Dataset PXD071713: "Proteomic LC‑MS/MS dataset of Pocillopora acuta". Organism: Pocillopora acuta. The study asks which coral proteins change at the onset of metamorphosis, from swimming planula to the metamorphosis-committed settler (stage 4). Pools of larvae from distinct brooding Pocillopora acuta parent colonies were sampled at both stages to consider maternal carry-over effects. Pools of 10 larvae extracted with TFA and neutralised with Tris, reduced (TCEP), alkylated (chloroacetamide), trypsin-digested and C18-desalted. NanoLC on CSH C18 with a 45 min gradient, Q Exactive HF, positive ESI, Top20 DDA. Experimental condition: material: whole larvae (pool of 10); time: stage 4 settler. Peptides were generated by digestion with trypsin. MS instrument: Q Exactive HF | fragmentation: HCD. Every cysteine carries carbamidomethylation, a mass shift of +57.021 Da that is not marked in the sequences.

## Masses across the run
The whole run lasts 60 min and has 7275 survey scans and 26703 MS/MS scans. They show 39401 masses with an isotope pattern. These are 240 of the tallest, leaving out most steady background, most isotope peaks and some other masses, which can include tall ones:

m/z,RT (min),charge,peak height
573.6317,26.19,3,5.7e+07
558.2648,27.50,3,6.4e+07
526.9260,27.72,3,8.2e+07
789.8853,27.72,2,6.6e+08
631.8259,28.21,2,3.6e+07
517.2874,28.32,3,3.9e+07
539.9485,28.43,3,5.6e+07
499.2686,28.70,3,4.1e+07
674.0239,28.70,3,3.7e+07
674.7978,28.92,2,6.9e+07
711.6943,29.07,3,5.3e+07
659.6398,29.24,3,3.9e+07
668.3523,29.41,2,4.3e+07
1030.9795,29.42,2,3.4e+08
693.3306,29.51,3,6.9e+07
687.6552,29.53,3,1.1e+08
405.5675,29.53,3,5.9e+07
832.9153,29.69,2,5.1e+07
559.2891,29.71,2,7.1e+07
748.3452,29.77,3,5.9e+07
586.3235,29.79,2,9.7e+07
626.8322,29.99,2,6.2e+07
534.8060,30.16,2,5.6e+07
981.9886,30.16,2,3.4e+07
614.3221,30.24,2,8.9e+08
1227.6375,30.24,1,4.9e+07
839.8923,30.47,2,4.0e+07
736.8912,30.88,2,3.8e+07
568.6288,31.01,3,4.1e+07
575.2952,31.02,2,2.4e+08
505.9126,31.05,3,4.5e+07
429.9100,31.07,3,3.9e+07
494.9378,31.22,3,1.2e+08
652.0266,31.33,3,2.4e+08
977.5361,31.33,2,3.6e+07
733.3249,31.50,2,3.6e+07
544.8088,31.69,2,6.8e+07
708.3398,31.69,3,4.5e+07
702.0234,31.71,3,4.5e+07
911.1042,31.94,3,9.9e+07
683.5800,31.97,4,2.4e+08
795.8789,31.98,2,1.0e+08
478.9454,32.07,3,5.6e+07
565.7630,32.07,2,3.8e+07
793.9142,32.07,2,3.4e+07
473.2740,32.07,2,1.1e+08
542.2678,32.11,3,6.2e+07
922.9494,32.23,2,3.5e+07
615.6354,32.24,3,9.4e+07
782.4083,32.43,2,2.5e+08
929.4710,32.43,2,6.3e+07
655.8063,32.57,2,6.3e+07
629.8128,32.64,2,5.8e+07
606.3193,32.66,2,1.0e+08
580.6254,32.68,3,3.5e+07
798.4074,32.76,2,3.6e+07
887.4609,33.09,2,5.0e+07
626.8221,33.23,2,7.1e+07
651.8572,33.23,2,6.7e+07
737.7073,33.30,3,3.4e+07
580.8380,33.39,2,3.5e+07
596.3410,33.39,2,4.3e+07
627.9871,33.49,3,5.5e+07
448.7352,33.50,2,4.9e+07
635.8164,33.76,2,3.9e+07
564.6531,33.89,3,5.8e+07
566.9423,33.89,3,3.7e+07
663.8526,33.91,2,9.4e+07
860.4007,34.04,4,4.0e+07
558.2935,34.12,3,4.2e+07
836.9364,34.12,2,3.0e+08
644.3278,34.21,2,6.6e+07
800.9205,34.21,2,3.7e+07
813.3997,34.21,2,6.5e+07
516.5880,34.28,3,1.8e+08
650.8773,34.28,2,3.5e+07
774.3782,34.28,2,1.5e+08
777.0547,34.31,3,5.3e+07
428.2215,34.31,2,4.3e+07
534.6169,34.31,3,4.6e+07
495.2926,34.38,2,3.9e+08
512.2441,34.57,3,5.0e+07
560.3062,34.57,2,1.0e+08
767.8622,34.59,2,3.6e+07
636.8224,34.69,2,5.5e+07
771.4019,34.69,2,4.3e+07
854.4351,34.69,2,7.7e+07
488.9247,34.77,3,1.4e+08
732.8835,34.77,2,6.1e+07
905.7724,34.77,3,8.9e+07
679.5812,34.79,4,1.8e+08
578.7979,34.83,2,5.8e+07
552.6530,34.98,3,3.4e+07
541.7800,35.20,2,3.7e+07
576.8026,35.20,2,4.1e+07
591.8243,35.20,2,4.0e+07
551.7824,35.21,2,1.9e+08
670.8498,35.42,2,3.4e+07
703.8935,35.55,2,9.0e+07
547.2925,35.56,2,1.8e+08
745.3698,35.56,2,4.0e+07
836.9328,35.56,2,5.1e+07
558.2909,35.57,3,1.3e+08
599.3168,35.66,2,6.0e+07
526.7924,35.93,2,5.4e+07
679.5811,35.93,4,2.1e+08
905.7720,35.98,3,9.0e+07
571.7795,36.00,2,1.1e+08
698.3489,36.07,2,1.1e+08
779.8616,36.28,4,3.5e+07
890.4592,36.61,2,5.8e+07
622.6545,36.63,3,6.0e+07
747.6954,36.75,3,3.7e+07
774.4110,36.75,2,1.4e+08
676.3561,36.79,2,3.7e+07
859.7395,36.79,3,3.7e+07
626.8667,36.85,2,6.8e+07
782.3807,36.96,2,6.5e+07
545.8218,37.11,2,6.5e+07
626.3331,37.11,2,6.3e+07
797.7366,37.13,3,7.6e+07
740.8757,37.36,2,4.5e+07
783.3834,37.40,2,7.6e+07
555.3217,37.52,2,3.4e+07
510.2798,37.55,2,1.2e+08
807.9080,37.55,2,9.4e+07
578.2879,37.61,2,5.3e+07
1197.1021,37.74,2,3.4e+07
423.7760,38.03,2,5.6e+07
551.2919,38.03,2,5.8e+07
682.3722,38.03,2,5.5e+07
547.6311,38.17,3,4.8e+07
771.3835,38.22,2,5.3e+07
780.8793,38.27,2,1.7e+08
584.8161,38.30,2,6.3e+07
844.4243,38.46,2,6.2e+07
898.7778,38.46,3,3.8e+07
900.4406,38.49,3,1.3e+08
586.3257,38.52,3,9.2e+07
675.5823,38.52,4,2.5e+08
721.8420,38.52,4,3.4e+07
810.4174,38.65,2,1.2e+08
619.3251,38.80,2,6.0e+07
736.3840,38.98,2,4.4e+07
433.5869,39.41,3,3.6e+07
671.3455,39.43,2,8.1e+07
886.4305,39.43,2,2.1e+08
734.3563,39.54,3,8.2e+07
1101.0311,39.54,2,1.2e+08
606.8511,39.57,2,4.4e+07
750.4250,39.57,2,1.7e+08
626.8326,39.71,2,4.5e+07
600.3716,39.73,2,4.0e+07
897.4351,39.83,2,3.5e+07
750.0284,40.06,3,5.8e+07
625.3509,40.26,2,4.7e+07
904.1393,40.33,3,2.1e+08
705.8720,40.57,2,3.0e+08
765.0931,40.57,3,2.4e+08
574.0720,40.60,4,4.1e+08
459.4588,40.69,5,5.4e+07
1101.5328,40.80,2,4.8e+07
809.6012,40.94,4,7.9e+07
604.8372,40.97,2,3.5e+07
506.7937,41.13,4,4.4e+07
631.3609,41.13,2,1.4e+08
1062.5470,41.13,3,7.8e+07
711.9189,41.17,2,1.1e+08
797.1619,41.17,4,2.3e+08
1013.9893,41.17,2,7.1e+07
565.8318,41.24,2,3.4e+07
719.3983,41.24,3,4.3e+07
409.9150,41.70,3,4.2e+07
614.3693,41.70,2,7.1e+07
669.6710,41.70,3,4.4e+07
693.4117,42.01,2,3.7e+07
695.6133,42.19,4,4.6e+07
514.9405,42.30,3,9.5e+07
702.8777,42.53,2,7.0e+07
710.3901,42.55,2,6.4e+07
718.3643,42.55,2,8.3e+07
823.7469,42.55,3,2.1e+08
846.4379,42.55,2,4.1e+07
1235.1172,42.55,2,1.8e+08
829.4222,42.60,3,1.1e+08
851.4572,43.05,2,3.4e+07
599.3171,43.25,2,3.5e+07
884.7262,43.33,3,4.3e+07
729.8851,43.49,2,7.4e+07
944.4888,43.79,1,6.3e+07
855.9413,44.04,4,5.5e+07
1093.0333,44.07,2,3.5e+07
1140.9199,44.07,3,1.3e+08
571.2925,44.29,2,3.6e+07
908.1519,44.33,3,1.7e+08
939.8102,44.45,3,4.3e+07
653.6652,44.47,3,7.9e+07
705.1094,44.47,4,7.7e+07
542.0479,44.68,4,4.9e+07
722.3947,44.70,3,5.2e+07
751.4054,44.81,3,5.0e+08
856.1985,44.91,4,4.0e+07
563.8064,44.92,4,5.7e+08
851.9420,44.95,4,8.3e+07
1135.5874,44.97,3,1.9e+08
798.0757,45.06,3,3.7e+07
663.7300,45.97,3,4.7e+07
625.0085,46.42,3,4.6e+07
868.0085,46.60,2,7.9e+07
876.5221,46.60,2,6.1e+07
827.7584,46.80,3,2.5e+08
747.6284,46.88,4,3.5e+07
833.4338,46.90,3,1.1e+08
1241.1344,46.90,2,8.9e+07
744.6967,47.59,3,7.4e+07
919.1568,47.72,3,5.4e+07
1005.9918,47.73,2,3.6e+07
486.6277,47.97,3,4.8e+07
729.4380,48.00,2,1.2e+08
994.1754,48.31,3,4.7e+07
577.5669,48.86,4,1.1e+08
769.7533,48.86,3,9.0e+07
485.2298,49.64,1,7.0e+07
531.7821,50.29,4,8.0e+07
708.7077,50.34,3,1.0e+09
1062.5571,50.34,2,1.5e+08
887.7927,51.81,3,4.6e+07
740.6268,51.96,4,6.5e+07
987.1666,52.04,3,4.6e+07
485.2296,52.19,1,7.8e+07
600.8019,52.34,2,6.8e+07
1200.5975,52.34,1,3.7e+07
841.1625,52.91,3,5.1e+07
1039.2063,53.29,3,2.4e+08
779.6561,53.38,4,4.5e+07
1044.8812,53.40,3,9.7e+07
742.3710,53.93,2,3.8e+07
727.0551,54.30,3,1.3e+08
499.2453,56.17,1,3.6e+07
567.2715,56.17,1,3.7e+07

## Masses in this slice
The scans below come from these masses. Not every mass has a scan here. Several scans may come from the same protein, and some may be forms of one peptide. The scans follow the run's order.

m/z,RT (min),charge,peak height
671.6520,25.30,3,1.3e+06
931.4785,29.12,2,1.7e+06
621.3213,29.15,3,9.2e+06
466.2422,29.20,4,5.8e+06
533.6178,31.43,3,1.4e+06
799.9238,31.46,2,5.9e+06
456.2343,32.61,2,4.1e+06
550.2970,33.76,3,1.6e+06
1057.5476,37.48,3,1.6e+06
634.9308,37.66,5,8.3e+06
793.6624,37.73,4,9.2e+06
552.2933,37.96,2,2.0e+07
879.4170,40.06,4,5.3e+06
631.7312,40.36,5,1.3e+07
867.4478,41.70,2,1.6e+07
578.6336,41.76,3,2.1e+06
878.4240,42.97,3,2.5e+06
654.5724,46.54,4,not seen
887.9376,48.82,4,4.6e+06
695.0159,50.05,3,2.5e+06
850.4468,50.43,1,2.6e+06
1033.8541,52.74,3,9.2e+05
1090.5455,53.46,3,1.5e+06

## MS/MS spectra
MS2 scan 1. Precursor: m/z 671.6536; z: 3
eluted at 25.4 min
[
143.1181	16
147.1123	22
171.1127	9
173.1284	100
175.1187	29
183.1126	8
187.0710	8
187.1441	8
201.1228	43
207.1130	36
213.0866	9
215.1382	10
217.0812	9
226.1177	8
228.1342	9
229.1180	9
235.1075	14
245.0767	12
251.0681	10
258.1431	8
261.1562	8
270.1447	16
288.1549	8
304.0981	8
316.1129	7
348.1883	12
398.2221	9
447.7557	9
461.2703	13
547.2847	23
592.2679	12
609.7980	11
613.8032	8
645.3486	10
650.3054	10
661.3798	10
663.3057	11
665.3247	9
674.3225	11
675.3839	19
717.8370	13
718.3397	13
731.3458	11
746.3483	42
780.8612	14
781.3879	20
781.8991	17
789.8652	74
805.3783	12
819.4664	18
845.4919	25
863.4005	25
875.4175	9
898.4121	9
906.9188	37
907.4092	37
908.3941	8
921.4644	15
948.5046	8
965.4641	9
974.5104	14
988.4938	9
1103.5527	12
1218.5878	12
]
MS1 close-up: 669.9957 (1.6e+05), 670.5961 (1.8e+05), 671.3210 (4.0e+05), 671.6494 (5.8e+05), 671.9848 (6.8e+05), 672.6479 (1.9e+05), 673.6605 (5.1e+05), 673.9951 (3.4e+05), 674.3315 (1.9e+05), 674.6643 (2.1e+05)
Peak assignments:
- y1 +R, 175.1187
- y5, 547.2847
- y6 +K, 675.3839
- y8 +GI, 845.4919
- y9 +E, 974.5104
- y10 +E, 1103.5527
- y11 +D, 1218.5878
- y11++, 609.7980
- y12++ +E, 674.3225
- y13++ +S, 717.8370
- y14++ +G, 746.3483
- y15++ +S, 789.8652
- y16++ +F, 863.4005
- y17++ +S, 906.9188
- b2 +SL, 201.1228
- b3 +S, 288.1549
- y12-H2O++, 665.3247
- y15-H2O++, 780.8612
- y17-NH3++, 898.4121
- b2-H2O, 183.1126
- b3-H2O, 270.1447
- a2, 173.1284
- GI-CO internal, 143.1181
- GI internal, 171.1127
- EG internal, 187.0710
- SF-CO internal, 207.1130
- SE internal, 217.0812
- SF internal, 235.1075
- ED internal, 245.0767
- EEG internal, 316.1129
- LSF internal, 348.1883
- y13++ iso1, 718.3397
Ranked matches:
1. SLSFSGSEDEEGIKTAAER, probability 99%
From: palmitoyl-protein hydrolase (pdam_00012731, A0A3M6TTY6, Pocillopora damicornis)

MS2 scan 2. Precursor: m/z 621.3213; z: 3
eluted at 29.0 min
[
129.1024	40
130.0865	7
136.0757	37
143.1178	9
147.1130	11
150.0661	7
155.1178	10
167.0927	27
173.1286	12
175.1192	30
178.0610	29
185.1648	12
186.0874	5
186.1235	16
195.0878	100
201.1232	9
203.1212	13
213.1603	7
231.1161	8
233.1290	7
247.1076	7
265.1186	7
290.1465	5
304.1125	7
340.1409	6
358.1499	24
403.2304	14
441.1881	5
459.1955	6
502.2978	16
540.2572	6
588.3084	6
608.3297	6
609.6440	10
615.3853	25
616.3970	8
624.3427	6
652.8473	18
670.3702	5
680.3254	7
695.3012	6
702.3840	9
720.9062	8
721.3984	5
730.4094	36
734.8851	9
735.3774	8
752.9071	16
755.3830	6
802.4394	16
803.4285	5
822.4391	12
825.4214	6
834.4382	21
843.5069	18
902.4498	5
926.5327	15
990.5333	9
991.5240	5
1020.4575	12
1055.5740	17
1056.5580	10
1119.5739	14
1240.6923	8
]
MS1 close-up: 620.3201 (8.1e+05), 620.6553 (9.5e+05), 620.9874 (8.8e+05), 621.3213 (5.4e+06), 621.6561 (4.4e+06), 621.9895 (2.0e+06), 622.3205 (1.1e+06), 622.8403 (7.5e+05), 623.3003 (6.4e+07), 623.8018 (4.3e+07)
Peak assignments:
- y1 +R, 175.1192
- y2 +D, 290.1465
- y3 +L, 403.2304
- y4 +V, 502.2978
- y5 +L, 615.3853
- y6 +D, 730.4094
- y8 +M[+15.9949]I, 990.5333
- y9 +E, 1119.5739
- y10++ +K, 624.3427
- y11++ +G, 652.8473
- y12++ +V, 702.3840
- y13++ +T, 752.9071
- y14++ +Y, 834.4382
- b2 +GH, 195.0878
- b3 +Y, 358.1499
- b4 +T, 459.1955
- y8-CH4SO, 926.5327
- y9-CH4SO, 1055.5740
- y11-CH4SO, 1240.6923
- y13-CH4SO++, 720.9062
- y14-CH4SO++, 802.4394
- b3-H2O, 340.1409
- b4-H2O, 441.1881
- b5-H2O, 540.2572
- a2, 167.0927
- TV-CO internal, 173.1286
- LV-CO internal, 185.1648
- GK internal, 186.1235
- TV internal, 201.1232
- LV internal, 213.1603
- YT-H2O internal, 247.1076
- YT internal, 265.1186
- immonium Y, 136.0757
Ranked matches:
1. GHYTVGKEM[+15.9949]IDLVLDR, probability 99%
From: Tubulin alpha chain (PMEA_00015541, A0AAU9X299, Pocillopora meandrina)

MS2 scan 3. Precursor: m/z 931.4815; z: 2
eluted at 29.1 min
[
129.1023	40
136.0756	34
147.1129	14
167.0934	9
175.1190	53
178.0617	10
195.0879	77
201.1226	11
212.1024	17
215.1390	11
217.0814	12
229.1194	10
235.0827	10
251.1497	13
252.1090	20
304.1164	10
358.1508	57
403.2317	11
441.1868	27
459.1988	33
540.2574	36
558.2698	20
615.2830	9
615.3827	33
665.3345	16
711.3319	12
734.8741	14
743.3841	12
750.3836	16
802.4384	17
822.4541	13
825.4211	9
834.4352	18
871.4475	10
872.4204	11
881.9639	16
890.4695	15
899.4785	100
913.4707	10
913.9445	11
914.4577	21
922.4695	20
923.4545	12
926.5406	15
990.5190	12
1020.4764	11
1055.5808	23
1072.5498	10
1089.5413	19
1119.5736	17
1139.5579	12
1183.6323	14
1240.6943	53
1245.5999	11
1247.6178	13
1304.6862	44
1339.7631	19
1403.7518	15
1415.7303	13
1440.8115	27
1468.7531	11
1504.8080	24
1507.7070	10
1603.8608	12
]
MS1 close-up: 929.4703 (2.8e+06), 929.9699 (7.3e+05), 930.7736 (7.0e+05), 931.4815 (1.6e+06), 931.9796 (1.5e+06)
The same neutral mass as scan 2, in a different charge state and at about the same time. The peaks in common include scan 2's b3, b4, y1, y3, y5, y8, y9 and y14++.
Peak assignments:
- y1 +R, 175.1190
- y3 +LD, 403.2317
- y5 +LV, 615.3827
- y8 +M[+15.9949]ID, 990.5190
- y9 +E, 1119.5736
- y11 +GK, 1304.6862
- y12 +V, 1403.7518
- y13 +T, 1504.8080
- y14++ +Y, 834.4352
- b2 +GH, 195.0879
- b3 +Y, 358.1508
- b4 +T, 459.1988
- b5 +V, 558.2698
- b6 +G, 615.2830
- b7 +K, 743.3841
- b8 +E, 872.4204
- y11-CH4SO, 1240.6943
- y12-CH4SO, 1339.7631
- y13-CH4SO, 1440.8115
- y14-CH4SO, 1603.8608
- y14-CH4SO++, 802.4384
- y14-H2O++, 825.4211
- b4-H2O, 441.1868
- b5-H2O, 540.2574
- a2, 167.0934
- prec-CH4SO++, 899.4785
- prec-H2O++, 922.4695
- TV internal, 201.1226
- ID internal, 229.1194
- immonium Y, 136.0756
Ranked matches:
1. GHYTVGKEM[+15.9949]IDLVLDR, probability 99%
From: Tubulin alpha chain (PMEA_00015541, A0AAU9X299, Pocillopora meandrina)

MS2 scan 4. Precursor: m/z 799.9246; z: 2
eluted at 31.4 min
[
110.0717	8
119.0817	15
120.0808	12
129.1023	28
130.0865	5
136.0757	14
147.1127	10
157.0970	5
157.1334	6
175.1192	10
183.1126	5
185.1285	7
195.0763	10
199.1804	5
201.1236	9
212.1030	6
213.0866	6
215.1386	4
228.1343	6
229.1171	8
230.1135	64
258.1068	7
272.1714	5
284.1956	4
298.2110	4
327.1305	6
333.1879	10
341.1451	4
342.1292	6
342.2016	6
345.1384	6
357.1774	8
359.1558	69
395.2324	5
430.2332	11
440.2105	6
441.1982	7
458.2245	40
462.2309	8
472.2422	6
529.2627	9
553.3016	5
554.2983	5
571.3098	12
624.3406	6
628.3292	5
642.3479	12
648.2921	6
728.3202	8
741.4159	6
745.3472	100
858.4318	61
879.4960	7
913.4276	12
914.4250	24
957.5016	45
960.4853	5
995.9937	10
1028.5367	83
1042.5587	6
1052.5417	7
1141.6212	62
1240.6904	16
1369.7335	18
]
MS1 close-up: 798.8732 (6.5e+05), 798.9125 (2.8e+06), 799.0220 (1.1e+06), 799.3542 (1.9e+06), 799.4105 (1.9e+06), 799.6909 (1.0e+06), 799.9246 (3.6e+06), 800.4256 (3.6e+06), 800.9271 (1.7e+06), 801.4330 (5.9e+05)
Peak assignments:
- y1 +R, 175.1192
- y3 +GT, 333.1879
- y4 +E, 462.2309
- y6 +GE, 648.2921
- y7 +P, 745.3472
- y8 +L, 858.4318
- y9 +V, 957.5016
- y10 +A, 1028.5367
- y11 +I, 1141.6212
- y12 +V, 1240.6904
- y13 +E, 1369.7335
- b2 +TQ, 230.1135
- b3 +E, 359.1558
- b4 +V, 458.2245
- b5 +I, 571.3098
- b6 +A, 642.3479
- b7 +V, 741.4159
- y7-NH3, 728.3202
- b2-H2O, 212.1030
- b2-NH3, 213.0866
- b3-H2O, 341.1451
- b3-NH3, 342.1292
- b4-H2O, 440.2105
- b4-NH3, 441.1982
- b5-H2O, 553.3016
- b6-H2O, 624.3406
- a4, 430.2332
- IA-CO internal, 157.1334
- IA internal, 185.1285
- EV-CO internal, 201.1236
- EV internal, 229.1171
- QE internal, 258.1068
- VIA internal, 284.1956
- EVI internal, 342.2016
- QEV internal, 357.1774
Ranked matches:
1. TQEVIAVLPGEEGTR, probability 99%
From: Uncharacterized protein (pdam_00010055, A0A3M6TT20, Pocillopora damicornis)

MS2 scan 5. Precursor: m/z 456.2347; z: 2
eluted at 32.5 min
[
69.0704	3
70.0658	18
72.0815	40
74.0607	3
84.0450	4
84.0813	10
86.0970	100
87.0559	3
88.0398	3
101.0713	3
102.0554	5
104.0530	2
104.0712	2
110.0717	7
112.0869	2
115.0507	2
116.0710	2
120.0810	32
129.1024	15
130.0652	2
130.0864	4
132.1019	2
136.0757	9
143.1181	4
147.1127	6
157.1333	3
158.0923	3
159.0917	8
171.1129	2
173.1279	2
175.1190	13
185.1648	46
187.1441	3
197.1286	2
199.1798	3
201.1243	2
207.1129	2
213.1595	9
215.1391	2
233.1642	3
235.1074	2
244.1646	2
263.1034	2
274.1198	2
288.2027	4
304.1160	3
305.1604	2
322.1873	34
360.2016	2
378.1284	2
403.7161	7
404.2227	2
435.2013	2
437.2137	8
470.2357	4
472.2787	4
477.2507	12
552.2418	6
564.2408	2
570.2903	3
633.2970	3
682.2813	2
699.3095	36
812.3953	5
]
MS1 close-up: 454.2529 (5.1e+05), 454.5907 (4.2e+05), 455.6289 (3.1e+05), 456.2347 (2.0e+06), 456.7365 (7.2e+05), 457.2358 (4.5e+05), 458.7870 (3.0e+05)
Peak assignments:
- y1 +R, 175.1190
- y2 +F, 322.1873
- y3 +D, 437.2137
- y4 +D, 552.2418
- y5 +F, 699.3095
- y6 +I, 812.3953
- b2 +VI, 213.1595
- y1-NH3, 158.0923
- y2-NH3, 305.1604
- y5-NH3, 682.2813
- a2, 185.1648
- FD-CO internal, 235.1074
- FD internal, 263.1034
- FDD internal, 378.1284
- immonium V, 72.0815
- immonium L/I, 86.0970
- immonium D, 88.0398
- immonium R-NH3, 112.0869
- immonium F, 120.0810
Ranked matches:
1. VIFDDFR, probability 99%
From: Dolichyl-diphosphooligosaccharide--protein glycosyltransferase subunit STT3A (pdam_00002689, A0A3M6U3P0, Pocillopora damicornis)

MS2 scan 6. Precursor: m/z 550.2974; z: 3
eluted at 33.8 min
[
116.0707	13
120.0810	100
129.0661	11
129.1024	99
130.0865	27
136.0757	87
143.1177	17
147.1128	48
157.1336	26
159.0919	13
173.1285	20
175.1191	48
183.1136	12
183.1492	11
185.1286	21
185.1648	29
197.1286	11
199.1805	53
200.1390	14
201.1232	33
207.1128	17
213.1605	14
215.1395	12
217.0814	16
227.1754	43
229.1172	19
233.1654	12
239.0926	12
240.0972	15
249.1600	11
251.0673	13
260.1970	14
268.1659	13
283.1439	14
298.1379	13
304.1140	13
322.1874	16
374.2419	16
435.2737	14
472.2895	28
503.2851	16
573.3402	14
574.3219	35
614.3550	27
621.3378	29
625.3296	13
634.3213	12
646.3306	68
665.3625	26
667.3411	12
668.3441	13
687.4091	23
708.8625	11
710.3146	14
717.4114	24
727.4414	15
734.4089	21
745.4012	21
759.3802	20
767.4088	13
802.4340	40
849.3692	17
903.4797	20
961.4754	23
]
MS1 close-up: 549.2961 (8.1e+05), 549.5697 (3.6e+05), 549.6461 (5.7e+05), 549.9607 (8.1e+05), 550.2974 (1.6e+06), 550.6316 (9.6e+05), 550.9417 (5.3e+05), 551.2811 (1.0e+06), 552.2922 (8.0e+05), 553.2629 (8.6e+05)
Peak assignments: none
Ranked matches: unknown

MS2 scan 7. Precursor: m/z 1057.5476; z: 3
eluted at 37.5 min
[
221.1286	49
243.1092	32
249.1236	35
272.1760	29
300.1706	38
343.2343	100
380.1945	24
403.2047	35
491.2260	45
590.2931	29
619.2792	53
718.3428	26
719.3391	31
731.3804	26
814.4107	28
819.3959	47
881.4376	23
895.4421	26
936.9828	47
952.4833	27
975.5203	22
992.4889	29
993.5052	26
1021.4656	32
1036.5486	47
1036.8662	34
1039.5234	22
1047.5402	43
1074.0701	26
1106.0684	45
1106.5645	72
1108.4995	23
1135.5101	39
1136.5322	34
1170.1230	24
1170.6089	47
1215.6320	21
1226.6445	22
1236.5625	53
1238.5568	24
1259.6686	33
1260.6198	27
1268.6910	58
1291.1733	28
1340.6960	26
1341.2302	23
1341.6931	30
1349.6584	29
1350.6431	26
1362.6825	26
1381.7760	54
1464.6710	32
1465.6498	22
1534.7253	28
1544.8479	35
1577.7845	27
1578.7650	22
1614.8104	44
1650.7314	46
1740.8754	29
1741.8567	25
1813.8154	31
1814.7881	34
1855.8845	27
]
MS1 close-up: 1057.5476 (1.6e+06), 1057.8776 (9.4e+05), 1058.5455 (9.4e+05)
Peak assignments:
- y3 +PVK, 343.2343
- y11, 1268.6910
- y12 +L, 1381.7760
- y13 +Y, 1544.8479
- y19++, 1106.0684
- y20++ +K, 1170.1230
- y21++ +I, 1226.6445
- y22++ +E, 1291.1733
- y23++ +V, 1340.6960
- b2 +TF, 249.1236
- b4 +NQ, 491.2260
- b5 +V, 590.2931
- b6 +E, 719.3391
- b15++, 895.4421
- b23++, 1350.6431
- y19-CH4SO++, 1074.0701
- b7-H2O, 814.4107
- b22-NH3++, 1260.6198
- a2, 221.1286
- y19++ iso1, 1106.5645
Ranked matches:
1. TFNQVEIKPEM[+15.9949]VGHYLGEFSITYKPVK, probability 90%
From: 40S ribosomal protein S15 (pdam_00010387, A0A3M6UR16, Pocillopora damicornis)

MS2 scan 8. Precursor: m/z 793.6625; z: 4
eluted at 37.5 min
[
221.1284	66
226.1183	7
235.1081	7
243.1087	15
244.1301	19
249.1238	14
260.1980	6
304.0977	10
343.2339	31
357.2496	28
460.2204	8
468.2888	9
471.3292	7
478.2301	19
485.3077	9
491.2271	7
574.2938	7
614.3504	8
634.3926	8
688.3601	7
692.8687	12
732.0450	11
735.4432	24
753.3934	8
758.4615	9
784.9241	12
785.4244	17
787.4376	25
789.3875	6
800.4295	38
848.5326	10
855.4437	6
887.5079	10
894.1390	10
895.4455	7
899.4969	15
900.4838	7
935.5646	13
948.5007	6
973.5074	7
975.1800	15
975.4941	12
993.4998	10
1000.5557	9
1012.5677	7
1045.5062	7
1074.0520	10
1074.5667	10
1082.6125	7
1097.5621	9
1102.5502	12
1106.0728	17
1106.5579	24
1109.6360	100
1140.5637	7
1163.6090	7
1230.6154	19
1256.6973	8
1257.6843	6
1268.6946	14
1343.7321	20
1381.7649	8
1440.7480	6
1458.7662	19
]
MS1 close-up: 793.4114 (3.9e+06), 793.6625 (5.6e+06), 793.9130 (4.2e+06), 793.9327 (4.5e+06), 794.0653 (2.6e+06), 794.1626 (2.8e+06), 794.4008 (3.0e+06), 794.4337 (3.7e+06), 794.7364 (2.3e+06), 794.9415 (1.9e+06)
Peak assignments:
- y3 +PVK, 343.2339
- y4 +K, 471.3292
- y5 +Y, 634.3926
- y6 +T, 735.4432
- y7 +I, 848.5326
- y8 +S, 935.5646
- y8++, 468.2888
- y9 +F, 1082.6125
- y11 +GE, 1268.6946
- y12 +L, 1381.7649
- y19++, 1106.0728
- y23+++, 894.1390
- b2 +TF, 249.1238
- b4 +NQ, 491.2271
- b15++, 895.4455
- y19-NH3++, 1097.5621
- a2, 221.1284
Ranked matches:
1. TFNQVEIKPEM[+15.9949]VGHYLGEFSITYKPVK at M+1, probability 85%
From: 40S ribosomal protein S15 (pdam_00010387, A0A3M6UR16, Pocillopora damicornis)

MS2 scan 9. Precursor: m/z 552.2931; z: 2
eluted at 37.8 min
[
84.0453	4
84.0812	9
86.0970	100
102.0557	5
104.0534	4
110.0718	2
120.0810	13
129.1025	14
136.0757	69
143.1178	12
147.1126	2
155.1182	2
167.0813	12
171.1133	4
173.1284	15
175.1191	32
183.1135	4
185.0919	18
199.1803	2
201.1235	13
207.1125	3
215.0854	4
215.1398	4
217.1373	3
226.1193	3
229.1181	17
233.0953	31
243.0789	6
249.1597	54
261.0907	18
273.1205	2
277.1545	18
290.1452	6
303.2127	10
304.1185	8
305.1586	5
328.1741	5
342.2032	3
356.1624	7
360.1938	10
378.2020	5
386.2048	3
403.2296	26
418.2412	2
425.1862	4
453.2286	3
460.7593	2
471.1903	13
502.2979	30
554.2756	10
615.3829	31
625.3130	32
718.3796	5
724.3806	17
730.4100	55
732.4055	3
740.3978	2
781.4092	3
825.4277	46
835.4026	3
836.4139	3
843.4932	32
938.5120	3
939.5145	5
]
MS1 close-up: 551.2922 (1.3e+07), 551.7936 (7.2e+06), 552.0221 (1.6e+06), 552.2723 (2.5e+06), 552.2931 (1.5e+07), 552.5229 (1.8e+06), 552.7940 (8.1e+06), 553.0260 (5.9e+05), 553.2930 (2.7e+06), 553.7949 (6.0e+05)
Against scan 2, this peptide measures about 758.37 Da lighter. Recurring here: scan 2's y1, y2, y3, y4, y5 and y6.
Peak assignments:
- y1 +R, 175.1191
- y2 +D, 290.1452
- y3 +L, 403.2296
- y4 +V, 502.2979
- y5 +L, 615.3829
- y6 +D, 730.4100
- y7 +I, 843.4932
- b2 +EM, 261.0907
- y2-NH3, 273.1205
- y3-NH3, 386.2048
- b2-H2O, 243.0789
- b3-H2O, 356.1624
- b4-H2O, 471.1903
- a1, 102.0557
- a2, 233.0953
- ID-CO internal, 201.1235
- ID internal, 229.1181
- IDL internal, 342.2032
- immonium E-H2O, 84.0453
- immonium L/I, 86.0970
- immonium M, 104.0534
Ranked matches:
1. EMIDLVLDR, probability 99%
From: Tubulin alpha chain (PMEA_00015541, A0AAU9X299, Pocillopora meandrina)

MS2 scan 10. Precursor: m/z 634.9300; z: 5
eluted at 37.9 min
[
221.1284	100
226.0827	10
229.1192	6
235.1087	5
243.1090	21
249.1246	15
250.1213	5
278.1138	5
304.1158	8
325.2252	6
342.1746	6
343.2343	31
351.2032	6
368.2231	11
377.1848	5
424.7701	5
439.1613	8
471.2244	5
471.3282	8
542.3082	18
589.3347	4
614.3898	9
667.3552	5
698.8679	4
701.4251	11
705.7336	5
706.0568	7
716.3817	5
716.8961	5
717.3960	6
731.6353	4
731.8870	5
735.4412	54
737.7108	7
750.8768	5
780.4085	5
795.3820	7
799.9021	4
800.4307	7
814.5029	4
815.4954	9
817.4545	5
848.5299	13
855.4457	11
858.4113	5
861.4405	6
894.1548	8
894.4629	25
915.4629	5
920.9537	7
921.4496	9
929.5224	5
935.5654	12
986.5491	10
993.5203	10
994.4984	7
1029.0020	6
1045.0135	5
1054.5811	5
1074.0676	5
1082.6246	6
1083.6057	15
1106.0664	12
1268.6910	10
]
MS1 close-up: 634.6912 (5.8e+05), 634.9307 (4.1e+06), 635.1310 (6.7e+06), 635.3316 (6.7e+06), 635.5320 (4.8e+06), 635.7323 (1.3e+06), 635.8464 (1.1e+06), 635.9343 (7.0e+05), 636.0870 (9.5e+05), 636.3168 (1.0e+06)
The same neutral mass as scan 7, in a different charge state and at about the same time. The peaks in common include that scan's b2, y3, y11 and y19++.
Peak assignments:
- y3 +PVK, 343.2343
- y4 +K, 471.3282
- y6 +TY, 735.4412
- y6++, 368.2231
- y7 +I, 848.5299
- y7++, 424.7701
- y8 +S, 935.5654
- y9 +F, 1082.6246
- y11 +GE, 1268.6910
- y19++, 1106.0664
- y19+++, 737.7108
- y20+++ +K, 780.4085
- y23+++ +VEI, 894.1548
- b2 +TF, 249.1246
- b18++, 1045.0135
- y3-H2O, 325.2252
- y15-NH3++, 861.4405
- y19-CH4SO++, 1074.0676
- a2, 221.1284
- VE internal, 229.1192
- FS internal, 235.1087
- NQ internal, 243.1090
- NQVE internal, 471.2244
Ranked matches:
1. TFNQVEIKPEM[+15.9949]VGHYLGEFSITYKPVK, probability 90%
From: 40S ribosomal protein S15 (pdam_00010387, A0A3M6UR16, Pocillopora damicornis)
Probably co-isolated: NYVVLNDMFR [z=2] - b2 278.1138, b3 377.1848, b5 589.3347, y6 795.3820, y8 993.5203

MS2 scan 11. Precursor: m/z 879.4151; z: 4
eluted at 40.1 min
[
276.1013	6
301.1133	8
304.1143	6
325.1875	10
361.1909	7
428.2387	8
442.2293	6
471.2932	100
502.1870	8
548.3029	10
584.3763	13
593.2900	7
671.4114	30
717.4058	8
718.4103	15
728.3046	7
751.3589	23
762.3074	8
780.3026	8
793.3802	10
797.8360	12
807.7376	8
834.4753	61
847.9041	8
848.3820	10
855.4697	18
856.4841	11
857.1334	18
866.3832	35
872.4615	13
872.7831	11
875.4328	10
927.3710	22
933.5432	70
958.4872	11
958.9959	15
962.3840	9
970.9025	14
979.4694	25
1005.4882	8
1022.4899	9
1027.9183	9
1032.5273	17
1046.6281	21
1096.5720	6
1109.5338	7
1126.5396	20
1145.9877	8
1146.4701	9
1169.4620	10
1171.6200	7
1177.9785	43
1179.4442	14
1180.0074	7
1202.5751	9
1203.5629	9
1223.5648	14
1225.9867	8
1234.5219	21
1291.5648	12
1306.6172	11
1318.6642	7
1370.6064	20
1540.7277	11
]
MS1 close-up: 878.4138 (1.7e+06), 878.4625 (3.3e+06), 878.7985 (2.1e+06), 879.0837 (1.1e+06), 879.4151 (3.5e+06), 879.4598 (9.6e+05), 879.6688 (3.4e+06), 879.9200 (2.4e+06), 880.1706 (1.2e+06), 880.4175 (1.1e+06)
Peak assignments:
- y4, 471.2932
- y5 +I, 584.3763
- y6 +S, 671.4114
- y7 +Y, 834.4753
- y8 +V, 933.5432
- y9 +I, 1046.6281
- b14++, 797.8360
- b17++ +CVS, 970.9025
- b18++ +N, 1027.9183
- b19+++ +Q, 728.3046
- b21++ +GD, 1177.9785
- b22++ +L, 1234.5219
- b17-NH3++, 962.3840
- b21-NH3++, 1169.4620
- QGD internal, 301.1133
- IPN internal, 325.1875
Ranked matches:
1. SKNDDSGM[+15.9949]VYHCLACVSNQGDLIVYSIPNLK at M+1, probability 90%
From: Uncharacterized protein (pdam_00010055, A0A3M6TT20, Pocillopora damicornis)

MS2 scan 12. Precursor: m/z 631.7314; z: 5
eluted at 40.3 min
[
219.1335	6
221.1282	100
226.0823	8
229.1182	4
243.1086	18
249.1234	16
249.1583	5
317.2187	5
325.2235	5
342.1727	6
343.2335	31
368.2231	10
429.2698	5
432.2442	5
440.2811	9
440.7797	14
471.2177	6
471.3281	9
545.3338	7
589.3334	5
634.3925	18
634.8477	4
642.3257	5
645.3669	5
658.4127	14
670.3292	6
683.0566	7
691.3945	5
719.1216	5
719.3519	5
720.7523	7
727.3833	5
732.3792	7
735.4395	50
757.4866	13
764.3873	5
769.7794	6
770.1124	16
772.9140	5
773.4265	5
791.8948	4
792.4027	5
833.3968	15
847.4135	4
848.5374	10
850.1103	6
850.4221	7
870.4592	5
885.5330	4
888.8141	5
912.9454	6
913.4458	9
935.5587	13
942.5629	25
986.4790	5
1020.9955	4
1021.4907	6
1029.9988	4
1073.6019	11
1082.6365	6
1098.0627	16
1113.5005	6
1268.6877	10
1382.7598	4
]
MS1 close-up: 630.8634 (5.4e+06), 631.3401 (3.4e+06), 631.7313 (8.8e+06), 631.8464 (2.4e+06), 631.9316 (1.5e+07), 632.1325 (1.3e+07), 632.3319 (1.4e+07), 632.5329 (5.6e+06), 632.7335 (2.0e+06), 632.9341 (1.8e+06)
Compared with scan 10, the neutral mass is about 15.99 Da lighter. Shared peaks include that scan's b2, y3, y4, y6, y6++, y8 and y11. Moved by the same mass, divided by the ion's charge: that scan's y19++ to 1098.0627, y19+++ to 732.3792, y23+++ to 888.8141.
Peak assignments:
- y3 +PVK, 343.2335
- y4 +K, 471.3281
- y5 +Y, 634.3925
- y6 +T, 735.4395
- y6++, 368.2231
- y8 +SI, 935.5587
- y11 +GEF, 1268.6877
- y11++, 634.8477
- y12++ +L, 691.3945
- y13++ +Y, 772.9140
- y19++, 1098.0627
- y19+++, 732.3792
- y23+++, 888.8141
- b2 +TF, 249.1234
- y3-H2O, 325.2235
- a2, 221.1282
- VE internal, 229.1182
- NQ internal, 243.1086
- NQVE internal, 471.2177
Ranked matches:
1. TFNQVEIKPEMVGHYLGEFSITYKPVK, probability 99%
From: 40S ribosomal protein S15 (pdam_00010387, A0A3M6UR16, Pocillopora damicornis)

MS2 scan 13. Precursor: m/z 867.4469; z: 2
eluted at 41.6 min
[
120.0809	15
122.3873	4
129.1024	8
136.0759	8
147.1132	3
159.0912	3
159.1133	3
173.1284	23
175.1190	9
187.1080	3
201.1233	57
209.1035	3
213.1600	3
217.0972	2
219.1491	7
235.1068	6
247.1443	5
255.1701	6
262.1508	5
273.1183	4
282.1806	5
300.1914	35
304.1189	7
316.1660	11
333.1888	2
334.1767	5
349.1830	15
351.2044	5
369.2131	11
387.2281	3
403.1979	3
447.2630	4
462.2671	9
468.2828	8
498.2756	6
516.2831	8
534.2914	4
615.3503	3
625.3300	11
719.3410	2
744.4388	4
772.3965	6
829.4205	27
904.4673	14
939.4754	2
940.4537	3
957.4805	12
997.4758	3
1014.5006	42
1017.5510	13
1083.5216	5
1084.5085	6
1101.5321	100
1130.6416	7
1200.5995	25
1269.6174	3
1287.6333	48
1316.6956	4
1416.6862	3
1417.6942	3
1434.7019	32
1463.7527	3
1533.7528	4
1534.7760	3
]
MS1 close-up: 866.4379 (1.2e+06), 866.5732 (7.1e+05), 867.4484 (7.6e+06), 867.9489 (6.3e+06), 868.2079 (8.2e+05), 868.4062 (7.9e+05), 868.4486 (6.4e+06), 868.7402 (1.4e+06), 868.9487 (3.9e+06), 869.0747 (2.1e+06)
Peak assignments:
- y1 +R, 175.1190
- y2 +S, 262.1508
- y3 +S, 349.1830
- y4 +L, 462.2671
- y5 +Y, 625.3300
- y6 +F, 772.3965
- y7 +G, 829.4205
- y8 +Q, 957.4805
- y9 +G, 1014.5006
- y10 +S, 1101.5321
- y11 +V, 1200.5995
- y12 +S, 1287.6333
- y13 +F, 1434.7019
- b2 +SL, 201.1233
- b3 +V, 300.1914
- b4 +F, 447.2630
- b5 +S, 534.2914
- y8-H2O, 939.4754
- y8-NH3, 940.4537
- y9-NH3, 997.4758
- y10-H2O, 1083.5216
- y10-NH3, 1084.5085
- y12-H2O, 1269.6174
- y13-H2O, 1416.6862
- b3-H2O, 282.1806
- b5-H2O, 516.2831
- b6-H2O, 615.3503
- a2, 173.1284
- SV-CO internal, 159.1133
- SV internal, 187.1080
- LV internal, 213.1600
- FS-H2O internal, 217.0972
- VF-CO internal, 219.1491
- FS internal, 235.1068
- VF internal, 247.1443
- VFS-H2O internal, 316.1660
- VFS internal, 334.1767
- immonium F, 120.0809
- immonium Y, 136.0759
- y13-H2O iso1, 1417.6942
Ranked matches:
1. SLVFSVSGQGFYLSSR, probability 99%
From: Uncharacterized protein (pdam_00010055, A0A3M6TT20, Pocillopora damicornis)
Probably co-isolated: SGQFDALICGGALLTGR [z=2] - b3 273.1183, y3 333.1888, b7 719.3410, y8 744.4388, y9 904.4673, y10 1017.5510, y11 1130.6416, y13 1316.6956

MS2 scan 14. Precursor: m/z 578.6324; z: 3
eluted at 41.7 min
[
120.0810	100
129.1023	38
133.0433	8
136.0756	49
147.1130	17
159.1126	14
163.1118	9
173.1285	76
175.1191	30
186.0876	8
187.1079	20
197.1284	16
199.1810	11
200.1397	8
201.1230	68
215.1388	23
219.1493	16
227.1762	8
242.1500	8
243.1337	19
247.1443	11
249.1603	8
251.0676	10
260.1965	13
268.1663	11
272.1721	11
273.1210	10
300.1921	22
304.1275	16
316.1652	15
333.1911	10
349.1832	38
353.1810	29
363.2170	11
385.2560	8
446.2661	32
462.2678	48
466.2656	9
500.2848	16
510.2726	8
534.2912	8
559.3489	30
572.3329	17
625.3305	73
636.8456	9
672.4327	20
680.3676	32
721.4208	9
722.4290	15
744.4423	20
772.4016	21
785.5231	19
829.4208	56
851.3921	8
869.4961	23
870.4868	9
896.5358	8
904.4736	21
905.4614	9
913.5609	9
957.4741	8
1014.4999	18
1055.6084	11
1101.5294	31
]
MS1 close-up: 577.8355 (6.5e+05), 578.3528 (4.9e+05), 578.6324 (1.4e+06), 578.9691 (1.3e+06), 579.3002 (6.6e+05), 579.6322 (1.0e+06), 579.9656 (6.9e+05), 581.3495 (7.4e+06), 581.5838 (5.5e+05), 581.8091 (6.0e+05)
The same neutral mass as scan 13, at another charge and at about the same time. Shared peaks include that scan's y3, y4, y5, y6, y7, y8, y9 and y10.
Peak assignments:
- y1 +R, 175.1191
- y3 +SS, 349.1832
- y4 +L, 462.2678
- y5 +Y, 625.3305
- y6 +F, 772.4016
- y7 +G, 829.4208
- y8 +Q, 957.4741
- y9 +G, 1014.4999
- y10 +S, 1101.5294
- b2 +SL, 201.1230
- b3 +V, 300.1921
- b5 +FS, 534.2912
- a2, 173.1285
- SV-CO internal, 159.1126
- GQ internal, 186.0876
- SV internal, 187.1079
- VF-CO internal, 219.1493
- VF internal, 247.1443
- SGQ internal, 273.1210
- immonium F, 120.0810
- immonium Y, 136.0756
Ranked matches:
1. SLVFSVSGQGFYLSSR, probability 99%
From: Uncharacterized protein (pdam_00010055, A0A3M6TT20, Pocillopora damicornis)

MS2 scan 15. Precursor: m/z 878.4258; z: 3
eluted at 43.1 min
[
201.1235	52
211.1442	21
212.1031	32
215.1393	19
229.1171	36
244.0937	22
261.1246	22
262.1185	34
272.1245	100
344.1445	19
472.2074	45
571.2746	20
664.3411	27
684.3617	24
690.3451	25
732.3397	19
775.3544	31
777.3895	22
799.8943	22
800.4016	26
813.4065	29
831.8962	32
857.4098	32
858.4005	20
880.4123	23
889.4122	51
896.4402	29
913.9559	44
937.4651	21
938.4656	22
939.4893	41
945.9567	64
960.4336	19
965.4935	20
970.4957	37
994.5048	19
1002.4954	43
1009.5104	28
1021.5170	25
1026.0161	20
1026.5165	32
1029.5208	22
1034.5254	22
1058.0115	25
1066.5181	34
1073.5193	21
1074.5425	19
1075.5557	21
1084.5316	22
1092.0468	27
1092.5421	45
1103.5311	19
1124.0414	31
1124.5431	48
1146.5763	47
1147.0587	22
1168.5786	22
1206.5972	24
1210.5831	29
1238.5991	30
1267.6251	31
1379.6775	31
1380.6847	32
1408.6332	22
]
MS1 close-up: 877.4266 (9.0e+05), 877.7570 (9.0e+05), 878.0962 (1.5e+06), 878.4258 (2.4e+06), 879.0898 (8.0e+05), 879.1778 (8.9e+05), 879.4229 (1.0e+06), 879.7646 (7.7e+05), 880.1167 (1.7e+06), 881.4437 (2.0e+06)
Peak assignments:
- y3 +HCR, 472.2074
- y4 +V, 571.2746
- y5 +L, 684.3617
- y6 +E, 813.4065
- y7 +M[+15.9949], 960.4336
- y8 +L, 1073.5193
- y9 +H, 1210.5831
- y12++ +SHD, 775.3544
- y13++ +L, 831.8962
- y14++ +D, 889.4122
- y15++ +L, 945.9567
- y16++ +L, 1002.4954
- y17++ +Q, 1066.5181
- y18++ +D, 1124.0414
- b3 +GVD, 272.1245
- y7-CH4SO, 896.4402
- y13-CH4SO++, 799.8943
- y14-CH4SO++, 857.4098
- y14-H2O++, 880.4123
- y15-CH4SO++, 913.9559
- y16-CH4SO++, 970.4957
- y17-CH4SO++, 1034.5254
- y17-NH3++, 1058.0115
- DLD internal, 344.1445
- y13-CH4SO++ iso1, 800.4016
- y18++ iso1, 1124.5431
Ranked matches:
1. GVDLDQLLDLSHDHLM[+15.9949]ELVHCR at M+2, probability 95%
From: 40S ribosomal protein S15 (pdam_00010387, A0A3M6UR16, Pocillopora damicornis)

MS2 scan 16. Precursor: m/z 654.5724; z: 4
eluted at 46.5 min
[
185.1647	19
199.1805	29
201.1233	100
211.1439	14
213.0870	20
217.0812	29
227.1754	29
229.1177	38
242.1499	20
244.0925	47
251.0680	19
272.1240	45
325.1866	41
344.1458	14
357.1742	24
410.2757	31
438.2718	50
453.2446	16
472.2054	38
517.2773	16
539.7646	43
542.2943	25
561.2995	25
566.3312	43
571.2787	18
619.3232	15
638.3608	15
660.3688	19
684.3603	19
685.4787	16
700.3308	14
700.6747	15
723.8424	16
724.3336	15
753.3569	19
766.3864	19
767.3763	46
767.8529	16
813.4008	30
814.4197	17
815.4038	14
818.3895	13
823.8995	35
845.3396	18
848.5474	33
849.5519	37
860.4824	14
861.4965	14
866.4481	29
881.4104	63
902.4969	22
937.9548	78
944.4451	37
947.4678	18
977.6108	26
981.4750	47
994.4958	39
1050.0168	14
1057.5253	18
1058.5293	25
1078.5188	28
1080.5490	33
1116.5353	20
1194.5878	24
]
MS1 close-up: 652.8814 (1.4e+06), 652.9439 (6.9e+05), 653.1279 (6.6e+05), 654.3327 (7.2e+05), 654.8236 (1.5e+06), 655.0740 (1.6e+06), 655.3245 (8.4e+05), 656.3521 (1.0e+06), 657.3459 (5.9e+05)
Peak assignments:
- y3 +HCR, 472.2054
- y4 +V, 571.2787
- y5 +L, 684.3603
- y6 +E, 813.4008
- y7 +M, 944.4451
- y8 +L, 1057.5253
- y9 +H, 1194.5878
- y11++ +HD, 723.8424
- y13++ +LS, 823.8995
- y14++ +D, 881.4104
- y15++ +L, 937.9548
- y16++ +L, 994.4958
- y17++ +Q, 1058.5293
- b3 +GVD, 272.1240
- y17-NH3++, 1050.0168
- DLD internal, 344.1458
- LDQ internal, 357.1742
Ranked matches:
1. GVDLDQLLDLSHDHLMELVHCR, probability 99%
From: 40S ribosomal protein S15 (pdam_00010387, A0A3M6UR16, Pocillopora damicornis)

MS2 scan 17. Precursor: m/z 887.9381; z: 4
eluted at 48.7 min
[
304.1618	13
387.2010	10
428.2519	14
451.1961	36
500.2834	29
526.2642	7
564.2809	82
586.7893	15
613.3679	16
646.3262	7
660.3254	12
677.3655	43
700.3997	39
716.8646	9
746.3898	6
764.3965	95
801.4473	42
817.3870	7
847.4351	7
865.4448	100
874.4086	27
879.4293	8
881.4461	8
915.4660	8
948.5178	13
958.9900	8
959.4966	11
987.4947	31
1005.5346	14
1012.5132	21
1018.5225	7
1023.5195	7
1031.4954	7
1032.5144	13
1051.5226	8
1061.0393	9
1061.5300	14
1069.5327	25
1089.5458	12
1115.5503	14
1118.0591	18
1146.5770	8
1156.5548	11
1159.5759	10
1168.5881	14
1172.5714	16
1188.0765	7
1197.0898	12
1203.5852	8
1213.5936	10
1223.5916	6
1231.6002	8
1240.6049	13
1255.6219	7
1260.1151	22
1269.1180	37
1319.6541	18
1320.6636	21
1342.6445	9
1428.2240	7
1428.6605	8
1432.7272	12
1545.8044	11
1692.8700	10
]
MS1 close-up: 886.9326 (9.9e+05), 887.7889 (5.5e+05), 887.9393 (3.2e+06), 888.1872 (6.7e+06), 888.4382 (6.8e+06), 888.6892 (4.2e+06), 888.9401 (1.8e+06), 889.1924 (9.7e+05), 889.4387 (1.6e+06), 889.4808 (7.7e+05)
Peak assignments:
- y2 +ER, 304.1618
- y3 +M[+15.9949], 451.1961
- y4 +L, 564.2809
- y5 +L, 677.3655
- y6 +S, 764.3965
- y7 +T, 865.4448
- y8 +F, 1012.5132
- y9 +G, 1069.5327
- y10 +S, 1156.5548
- y11 +G, 1213.5936
- b4, 428.2519
- b7 +QCT, 817.3870
- b8 +G, 874.4086
- b9 +L, 987.4947
- b10 +Q, 1115.5503
- b11 +G, 1172.5714
- b11++, 586.7893
- b12 +F, 1319.6541
- b12++, 660.3254
- b13 +L, 1432.7272
- b13++, 716.8646
- b14 +I, 1545.8044
- b15 +F, 1692.8700
- b16++ +H, 915.4660
- b17++ +S, 958.9900
- b18++ +F, 1032.5144
- b19++ +G, 1061.0393
- b20++ +G, 1089.5458
- b21++ +G, 1118.0591
- b22++ +T, 1168.5881
- b23++ +G, 1197.0898
- b24++ +S, 1240.6049
- b25++ +G, 1269.1180
- b26++ +F, 1342.6445
- y3-CH4SO, 387.2010
- y4-CH4SO, 500.2834
- y5-CH4SO, 613.3679
- y6-CH4SO, 700.3997
- y6-H2O, 746.3898
- y7-CH4SO, 801.4473
- y7-H2O, 847.4351
- y8-CH4SO, 948.5178
- y9-CH4SO, 1005.5346
- y9-H2O, 1051.5226
- y9-H2O++, 526.2642
- b18-H2O++, 1023.5195
- b22-H2O++, 1159.5759
- b23-H2O++, 1188.0765
- b24-H2O++, 1231.6002
- b25-H2O++, 1260.1151
- a9, 959.4966
- b12 iso1, 1320.6636
Ranked matches:
1. KLADQCTGLQGFLIFHSFGGGTGSGFTSLLM[+15.9949]ER, probability 99%
From: Tubulin alpha chain (PMEA_00015541, A0AAU9X299, Pocillopora meandrina)

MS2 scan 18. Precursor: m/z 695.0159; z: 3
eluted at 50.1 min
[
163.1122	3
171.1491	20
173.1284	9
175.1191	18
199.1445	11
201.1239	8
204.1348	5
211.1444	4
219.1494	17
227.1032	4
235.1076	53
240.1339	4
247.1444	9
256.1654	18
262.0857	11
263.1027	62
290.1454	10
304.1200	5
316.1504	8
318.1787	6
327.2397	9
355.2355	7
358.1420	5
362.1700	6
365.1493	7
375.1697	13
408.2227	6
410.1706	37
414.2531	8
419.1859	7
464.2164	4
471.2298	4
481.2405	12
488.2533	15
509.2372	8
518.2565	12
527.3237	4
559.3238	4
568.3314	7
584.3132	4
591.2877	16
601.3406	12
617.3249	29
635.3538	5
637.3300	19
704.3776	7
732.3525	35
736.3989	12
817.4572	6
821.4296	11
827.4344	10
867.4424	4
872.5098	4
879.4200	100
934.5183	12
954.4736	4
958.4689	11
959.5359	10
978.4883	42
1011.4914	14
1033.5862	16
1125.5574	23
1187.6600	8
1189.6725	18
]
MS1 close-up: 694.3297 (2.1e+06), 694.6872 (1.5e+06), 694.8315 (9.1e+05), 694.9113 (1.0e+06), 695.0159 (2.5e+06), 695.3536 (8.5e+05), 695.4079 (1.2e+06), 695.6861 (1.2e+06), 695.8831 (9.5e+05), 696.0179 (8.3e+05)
Peak assignments:
- y2 +GK, 204.1348
- y3 +N, 318.1787
- y4 +Y, 481.2405
- y6 +GV, 637.3300
- y7 +V, 736.3989
- y8 +M, 867.4424
- y9 +S, 954.4736
- y10 +G, 1011.4914
- b2 +NM[+15.9949], 262.0857
- b3 +I, 375.1697
- b4 +I, 488.2533
- b5 +L, 601.3406
- b7 +PE, 827.4344
- b8 +M, 958.4689
- y4-NH3, 464.2164
- y14-H2O++, 732.3525
- b3-NH3, 358.1420
- b4-NH3, 471.2298
- b5-NH3, 584.3132
- VGV internal, 256.1654
Ranked matches:
1. NM[+15.9949]IILPEMIGSMVGVYNGK at M+1, probability 99%
From: 40S ribosomal protein S15 (pdam_00010387, A0A3M6UR16, Pocillopora damicornis)

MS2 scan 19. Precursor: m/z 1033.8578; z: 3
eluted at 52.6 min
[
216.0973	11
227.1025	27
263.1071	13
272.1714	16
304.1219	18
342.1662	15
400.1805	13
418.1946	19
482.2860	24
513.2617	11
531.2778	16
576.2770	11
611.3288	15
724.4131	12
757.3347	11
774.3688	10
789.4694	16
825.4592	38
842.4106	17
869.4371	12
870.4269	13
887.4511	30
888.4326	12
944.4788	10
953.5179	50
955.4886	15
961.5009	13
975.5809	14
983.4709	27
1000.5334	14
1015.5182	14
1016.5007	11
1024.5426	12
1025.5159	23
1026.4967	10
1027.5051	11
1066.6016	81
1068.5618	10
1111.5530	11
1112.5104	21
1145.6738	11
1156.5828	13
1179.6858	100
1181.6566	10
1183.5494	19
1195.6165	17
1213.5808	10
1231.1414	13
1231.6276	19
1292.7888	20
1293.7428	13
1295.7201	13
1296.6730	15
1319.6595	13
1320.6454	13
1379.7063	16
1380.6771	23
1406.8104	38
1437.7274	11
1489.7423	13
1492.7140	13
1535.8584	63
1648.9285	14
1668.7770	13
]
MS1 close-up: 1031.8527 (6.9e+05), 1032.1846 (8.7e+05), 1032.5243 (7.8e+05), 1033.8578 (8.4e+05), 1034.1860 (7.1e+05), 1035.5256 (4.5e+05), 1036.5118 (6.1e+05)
Peak assignments:
- y3 +PEP, 342.1662
- y9, 983.4709
- y10 +E, 1112.5104
- y11 +A, 1183.5494
- b22++, 1231.1414
- b25++ +PAE, 1379.7063
- y2-H2O, 227.1025
- y22-NH3++, 1231.6276
Ranked matches:
1. FTLSATDLLKPDCVLELAEGMRPAEPEP, probability 60%
From: Uncharacterized protein (pdam_00010055, A0A3M6TT20, Pocillopora damicornis), if the peptide is right

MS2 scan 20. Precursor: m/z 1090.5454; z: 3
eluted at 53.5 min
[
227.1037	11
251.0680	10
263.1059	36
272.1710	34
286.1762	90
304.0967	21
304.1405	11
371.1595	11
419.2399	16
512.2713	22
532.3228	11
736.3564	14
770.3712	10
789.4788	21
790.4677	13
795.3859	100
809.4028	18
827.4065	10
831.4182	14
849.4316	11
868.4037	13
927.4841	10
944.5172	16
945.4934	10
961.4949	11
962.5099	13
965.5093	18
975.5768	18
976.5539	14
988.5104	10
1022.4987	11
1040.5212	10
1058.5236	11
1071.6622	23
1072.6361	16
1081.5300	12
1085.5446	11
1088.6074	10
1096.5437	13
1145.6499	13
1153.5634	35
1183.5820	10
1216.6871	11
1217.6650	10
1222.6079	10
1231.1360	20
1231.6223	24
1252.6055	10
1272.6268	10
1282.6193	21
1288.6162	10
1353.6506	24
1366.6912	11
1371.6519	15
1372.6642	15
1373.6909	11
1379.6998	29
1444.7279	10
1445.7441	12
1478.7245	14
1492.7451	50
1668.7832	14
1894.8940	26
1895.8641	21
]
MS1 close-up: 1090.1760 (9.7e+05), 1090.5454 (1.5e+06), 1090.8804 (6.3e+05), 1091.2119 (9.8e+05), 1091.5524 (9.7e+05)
Peak assignments:
- y3 +PAV, 286.1762
- y5 +PE, 512.2713
- y8 +PAE, 809.4028
- y9 +R, 965.5093
- y10 +M, 1096.5437
- y11 +G, 1153.5634
- y12 +E, 1282.6193
- y13 +A, 1353.6506
- b7, 736.3564
- b8 +L, 849.4316
- b9 +L, 962.5099
- b22++, 1231.1360
- b25++ +PAE, 1379.6998
- b27++ +PE, 1492.7451
- y20-H2O++, 1081.5300
- y25-H2O++, 1366.6912
- y27-H2O++, 1445.7441
- b8-H2O, 831.4182
- b9-H2O, 944.5172
- b13-H2O, 1444.7279
- b22-NH3++, 1222.6079
Ranked matches:
1. FTLSATDLLKPDCVLELAEGMRPAEPEPAV, probability 90%
From: Uncharacterized protein (pdam_00010055, A0A3M6TT20, Pocillopora damicornis)

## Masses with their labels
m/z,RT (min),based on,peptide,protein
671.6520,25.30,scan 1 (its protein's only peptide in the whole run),SLSFSGSEDEEGIKTAAER,palmitoyl-protein hydrolase (A0A3M6TTY6) (rests on one peptide)
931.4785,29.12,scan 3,GHYTVGKEM[+15.9949]IDLVLDR,Tubulin alpha chain (A0AAU9X299)
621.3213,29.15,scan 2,GHYTVGKEM[+15.9949]IDLVLDR,Tubulin alpha chain (A0AAU9X299)
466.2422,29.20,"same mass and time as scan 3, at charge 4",GHYTVGKEM[+15.9949]IDLVLDR,Tubulin alpha chain (A0AAU9X299)
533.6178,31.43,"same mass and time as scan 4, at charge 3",TQEVIAVLPGEEGTR,Uncharacterized protein (A0A3M6TT20)
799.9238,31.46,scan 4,TQEVIAVLPGEEGTR,Uncharacterized protein (A0A3M6TT20)
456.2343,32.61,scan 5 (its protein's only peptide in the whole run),VIFDDFR,Dolichyl-diphosphooligosaccharide--protein glycosyltransferase subunit STT3A (A0A3M6U3P0) (rests on one peptide)
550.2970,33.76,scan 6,not assigned,-
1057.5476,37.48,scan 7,TFNQVEIKPEM[+15.9949]VGHYLGEFSITYKPVK,40S ribosomal protein S15 (A0A3M6UR16)
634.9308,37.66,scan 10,TFNQVEIKPEM[+15.9949]VGHYLGEFSITYKPVK,40S ribosomal protein S15 (A0A3M6UR16)
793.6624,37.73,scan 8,TFNQVEIKPEM[+15.9949]VGHYLGEFSITYKPVK at M+1,40S ribosomal protein S15 (A0A3M6UR16)
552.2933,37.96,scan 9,EMIDLVLDR,Tubulin alpha chain (A0AAU9X299)
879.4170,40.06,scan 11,SKNDDSGM[+15.9949]VYHCLACVSNQGDLIVYSIPNLK at M+1,Uncharacterized protein (A0A3M6TT20)
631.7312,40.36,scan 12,TFNQVEIKPEMVGHYLGEFSITYKPVK,40S ribosomal protein S15 (A0A3M6UR16)
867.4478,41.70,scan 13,SLVFSVSGQGFYLSSR,Uncharacterized protein (A0A3M6TT20)
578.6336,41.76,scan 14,SLVFSVSGQGFYLSSR,Uncharacterized protein (A0A3M6TT20)
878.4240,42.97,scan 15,GVDLDQLLDLSHDHLM[+15.9949]ELVHCR at M+2,40S ribosomal protein S15 (A0A3M6UR16)
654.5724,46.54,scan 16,GVDLDQLLDLSHDHLMELVHCR,40S ribosomal protein S15 (A0A3M6UR16)
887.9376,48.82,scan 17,KLADQCTGLQGFLIFHSFGGGTGSGFTSLLM[+15.9949]ER,Tubulin alpha chain (A0AAU9X299)
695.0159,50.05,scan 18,NM[+15.9949]IILPEMIGSMVGVYNGK at M+1,40S ribosomal protein S15 (A0A3M6UR16)
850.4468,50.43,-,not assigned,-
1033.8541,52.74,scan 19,FTLSATDLLKPDCVLELAEGMRPAEPEP (uncertain),"Uncharacterized protein (A0A3M6TT20), if the peptide is right"
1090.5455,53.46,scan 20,FTLSATDLLKPDCVLELAEGMRPAEPEPAV,Uncharacterized protein (A0A3M6TT20)

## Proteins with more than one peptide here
- Scans 2, 3, 9 and 17: 3 peptides of Tubulin alpha chain (PMEA_00015541, A0AAU9X299, Pocillopora meandrina). These scans cover residues 89-121 and 504-519 of its 849 residues.
- Scans 4, 11, 13, 14 and 20: 4 peptides of Uncharacterized protein (pdam_00010055, A0A3M6TT20, Pocillopora damicornis). These scans cover residues 846-876, 894-909, 915-944 and 1042-1056 of its 1207 residues. Scan 19 may belong here too.
- Scans 7, 8, 10, 12, 15, 16 and 18: 3 peptides of 40S ribosomal protein S15 (pdam_00010387, A0A3M6UR16, Pocillopora damicornis). These scans cover residues 19-40 and 82-127 of its 145 residues.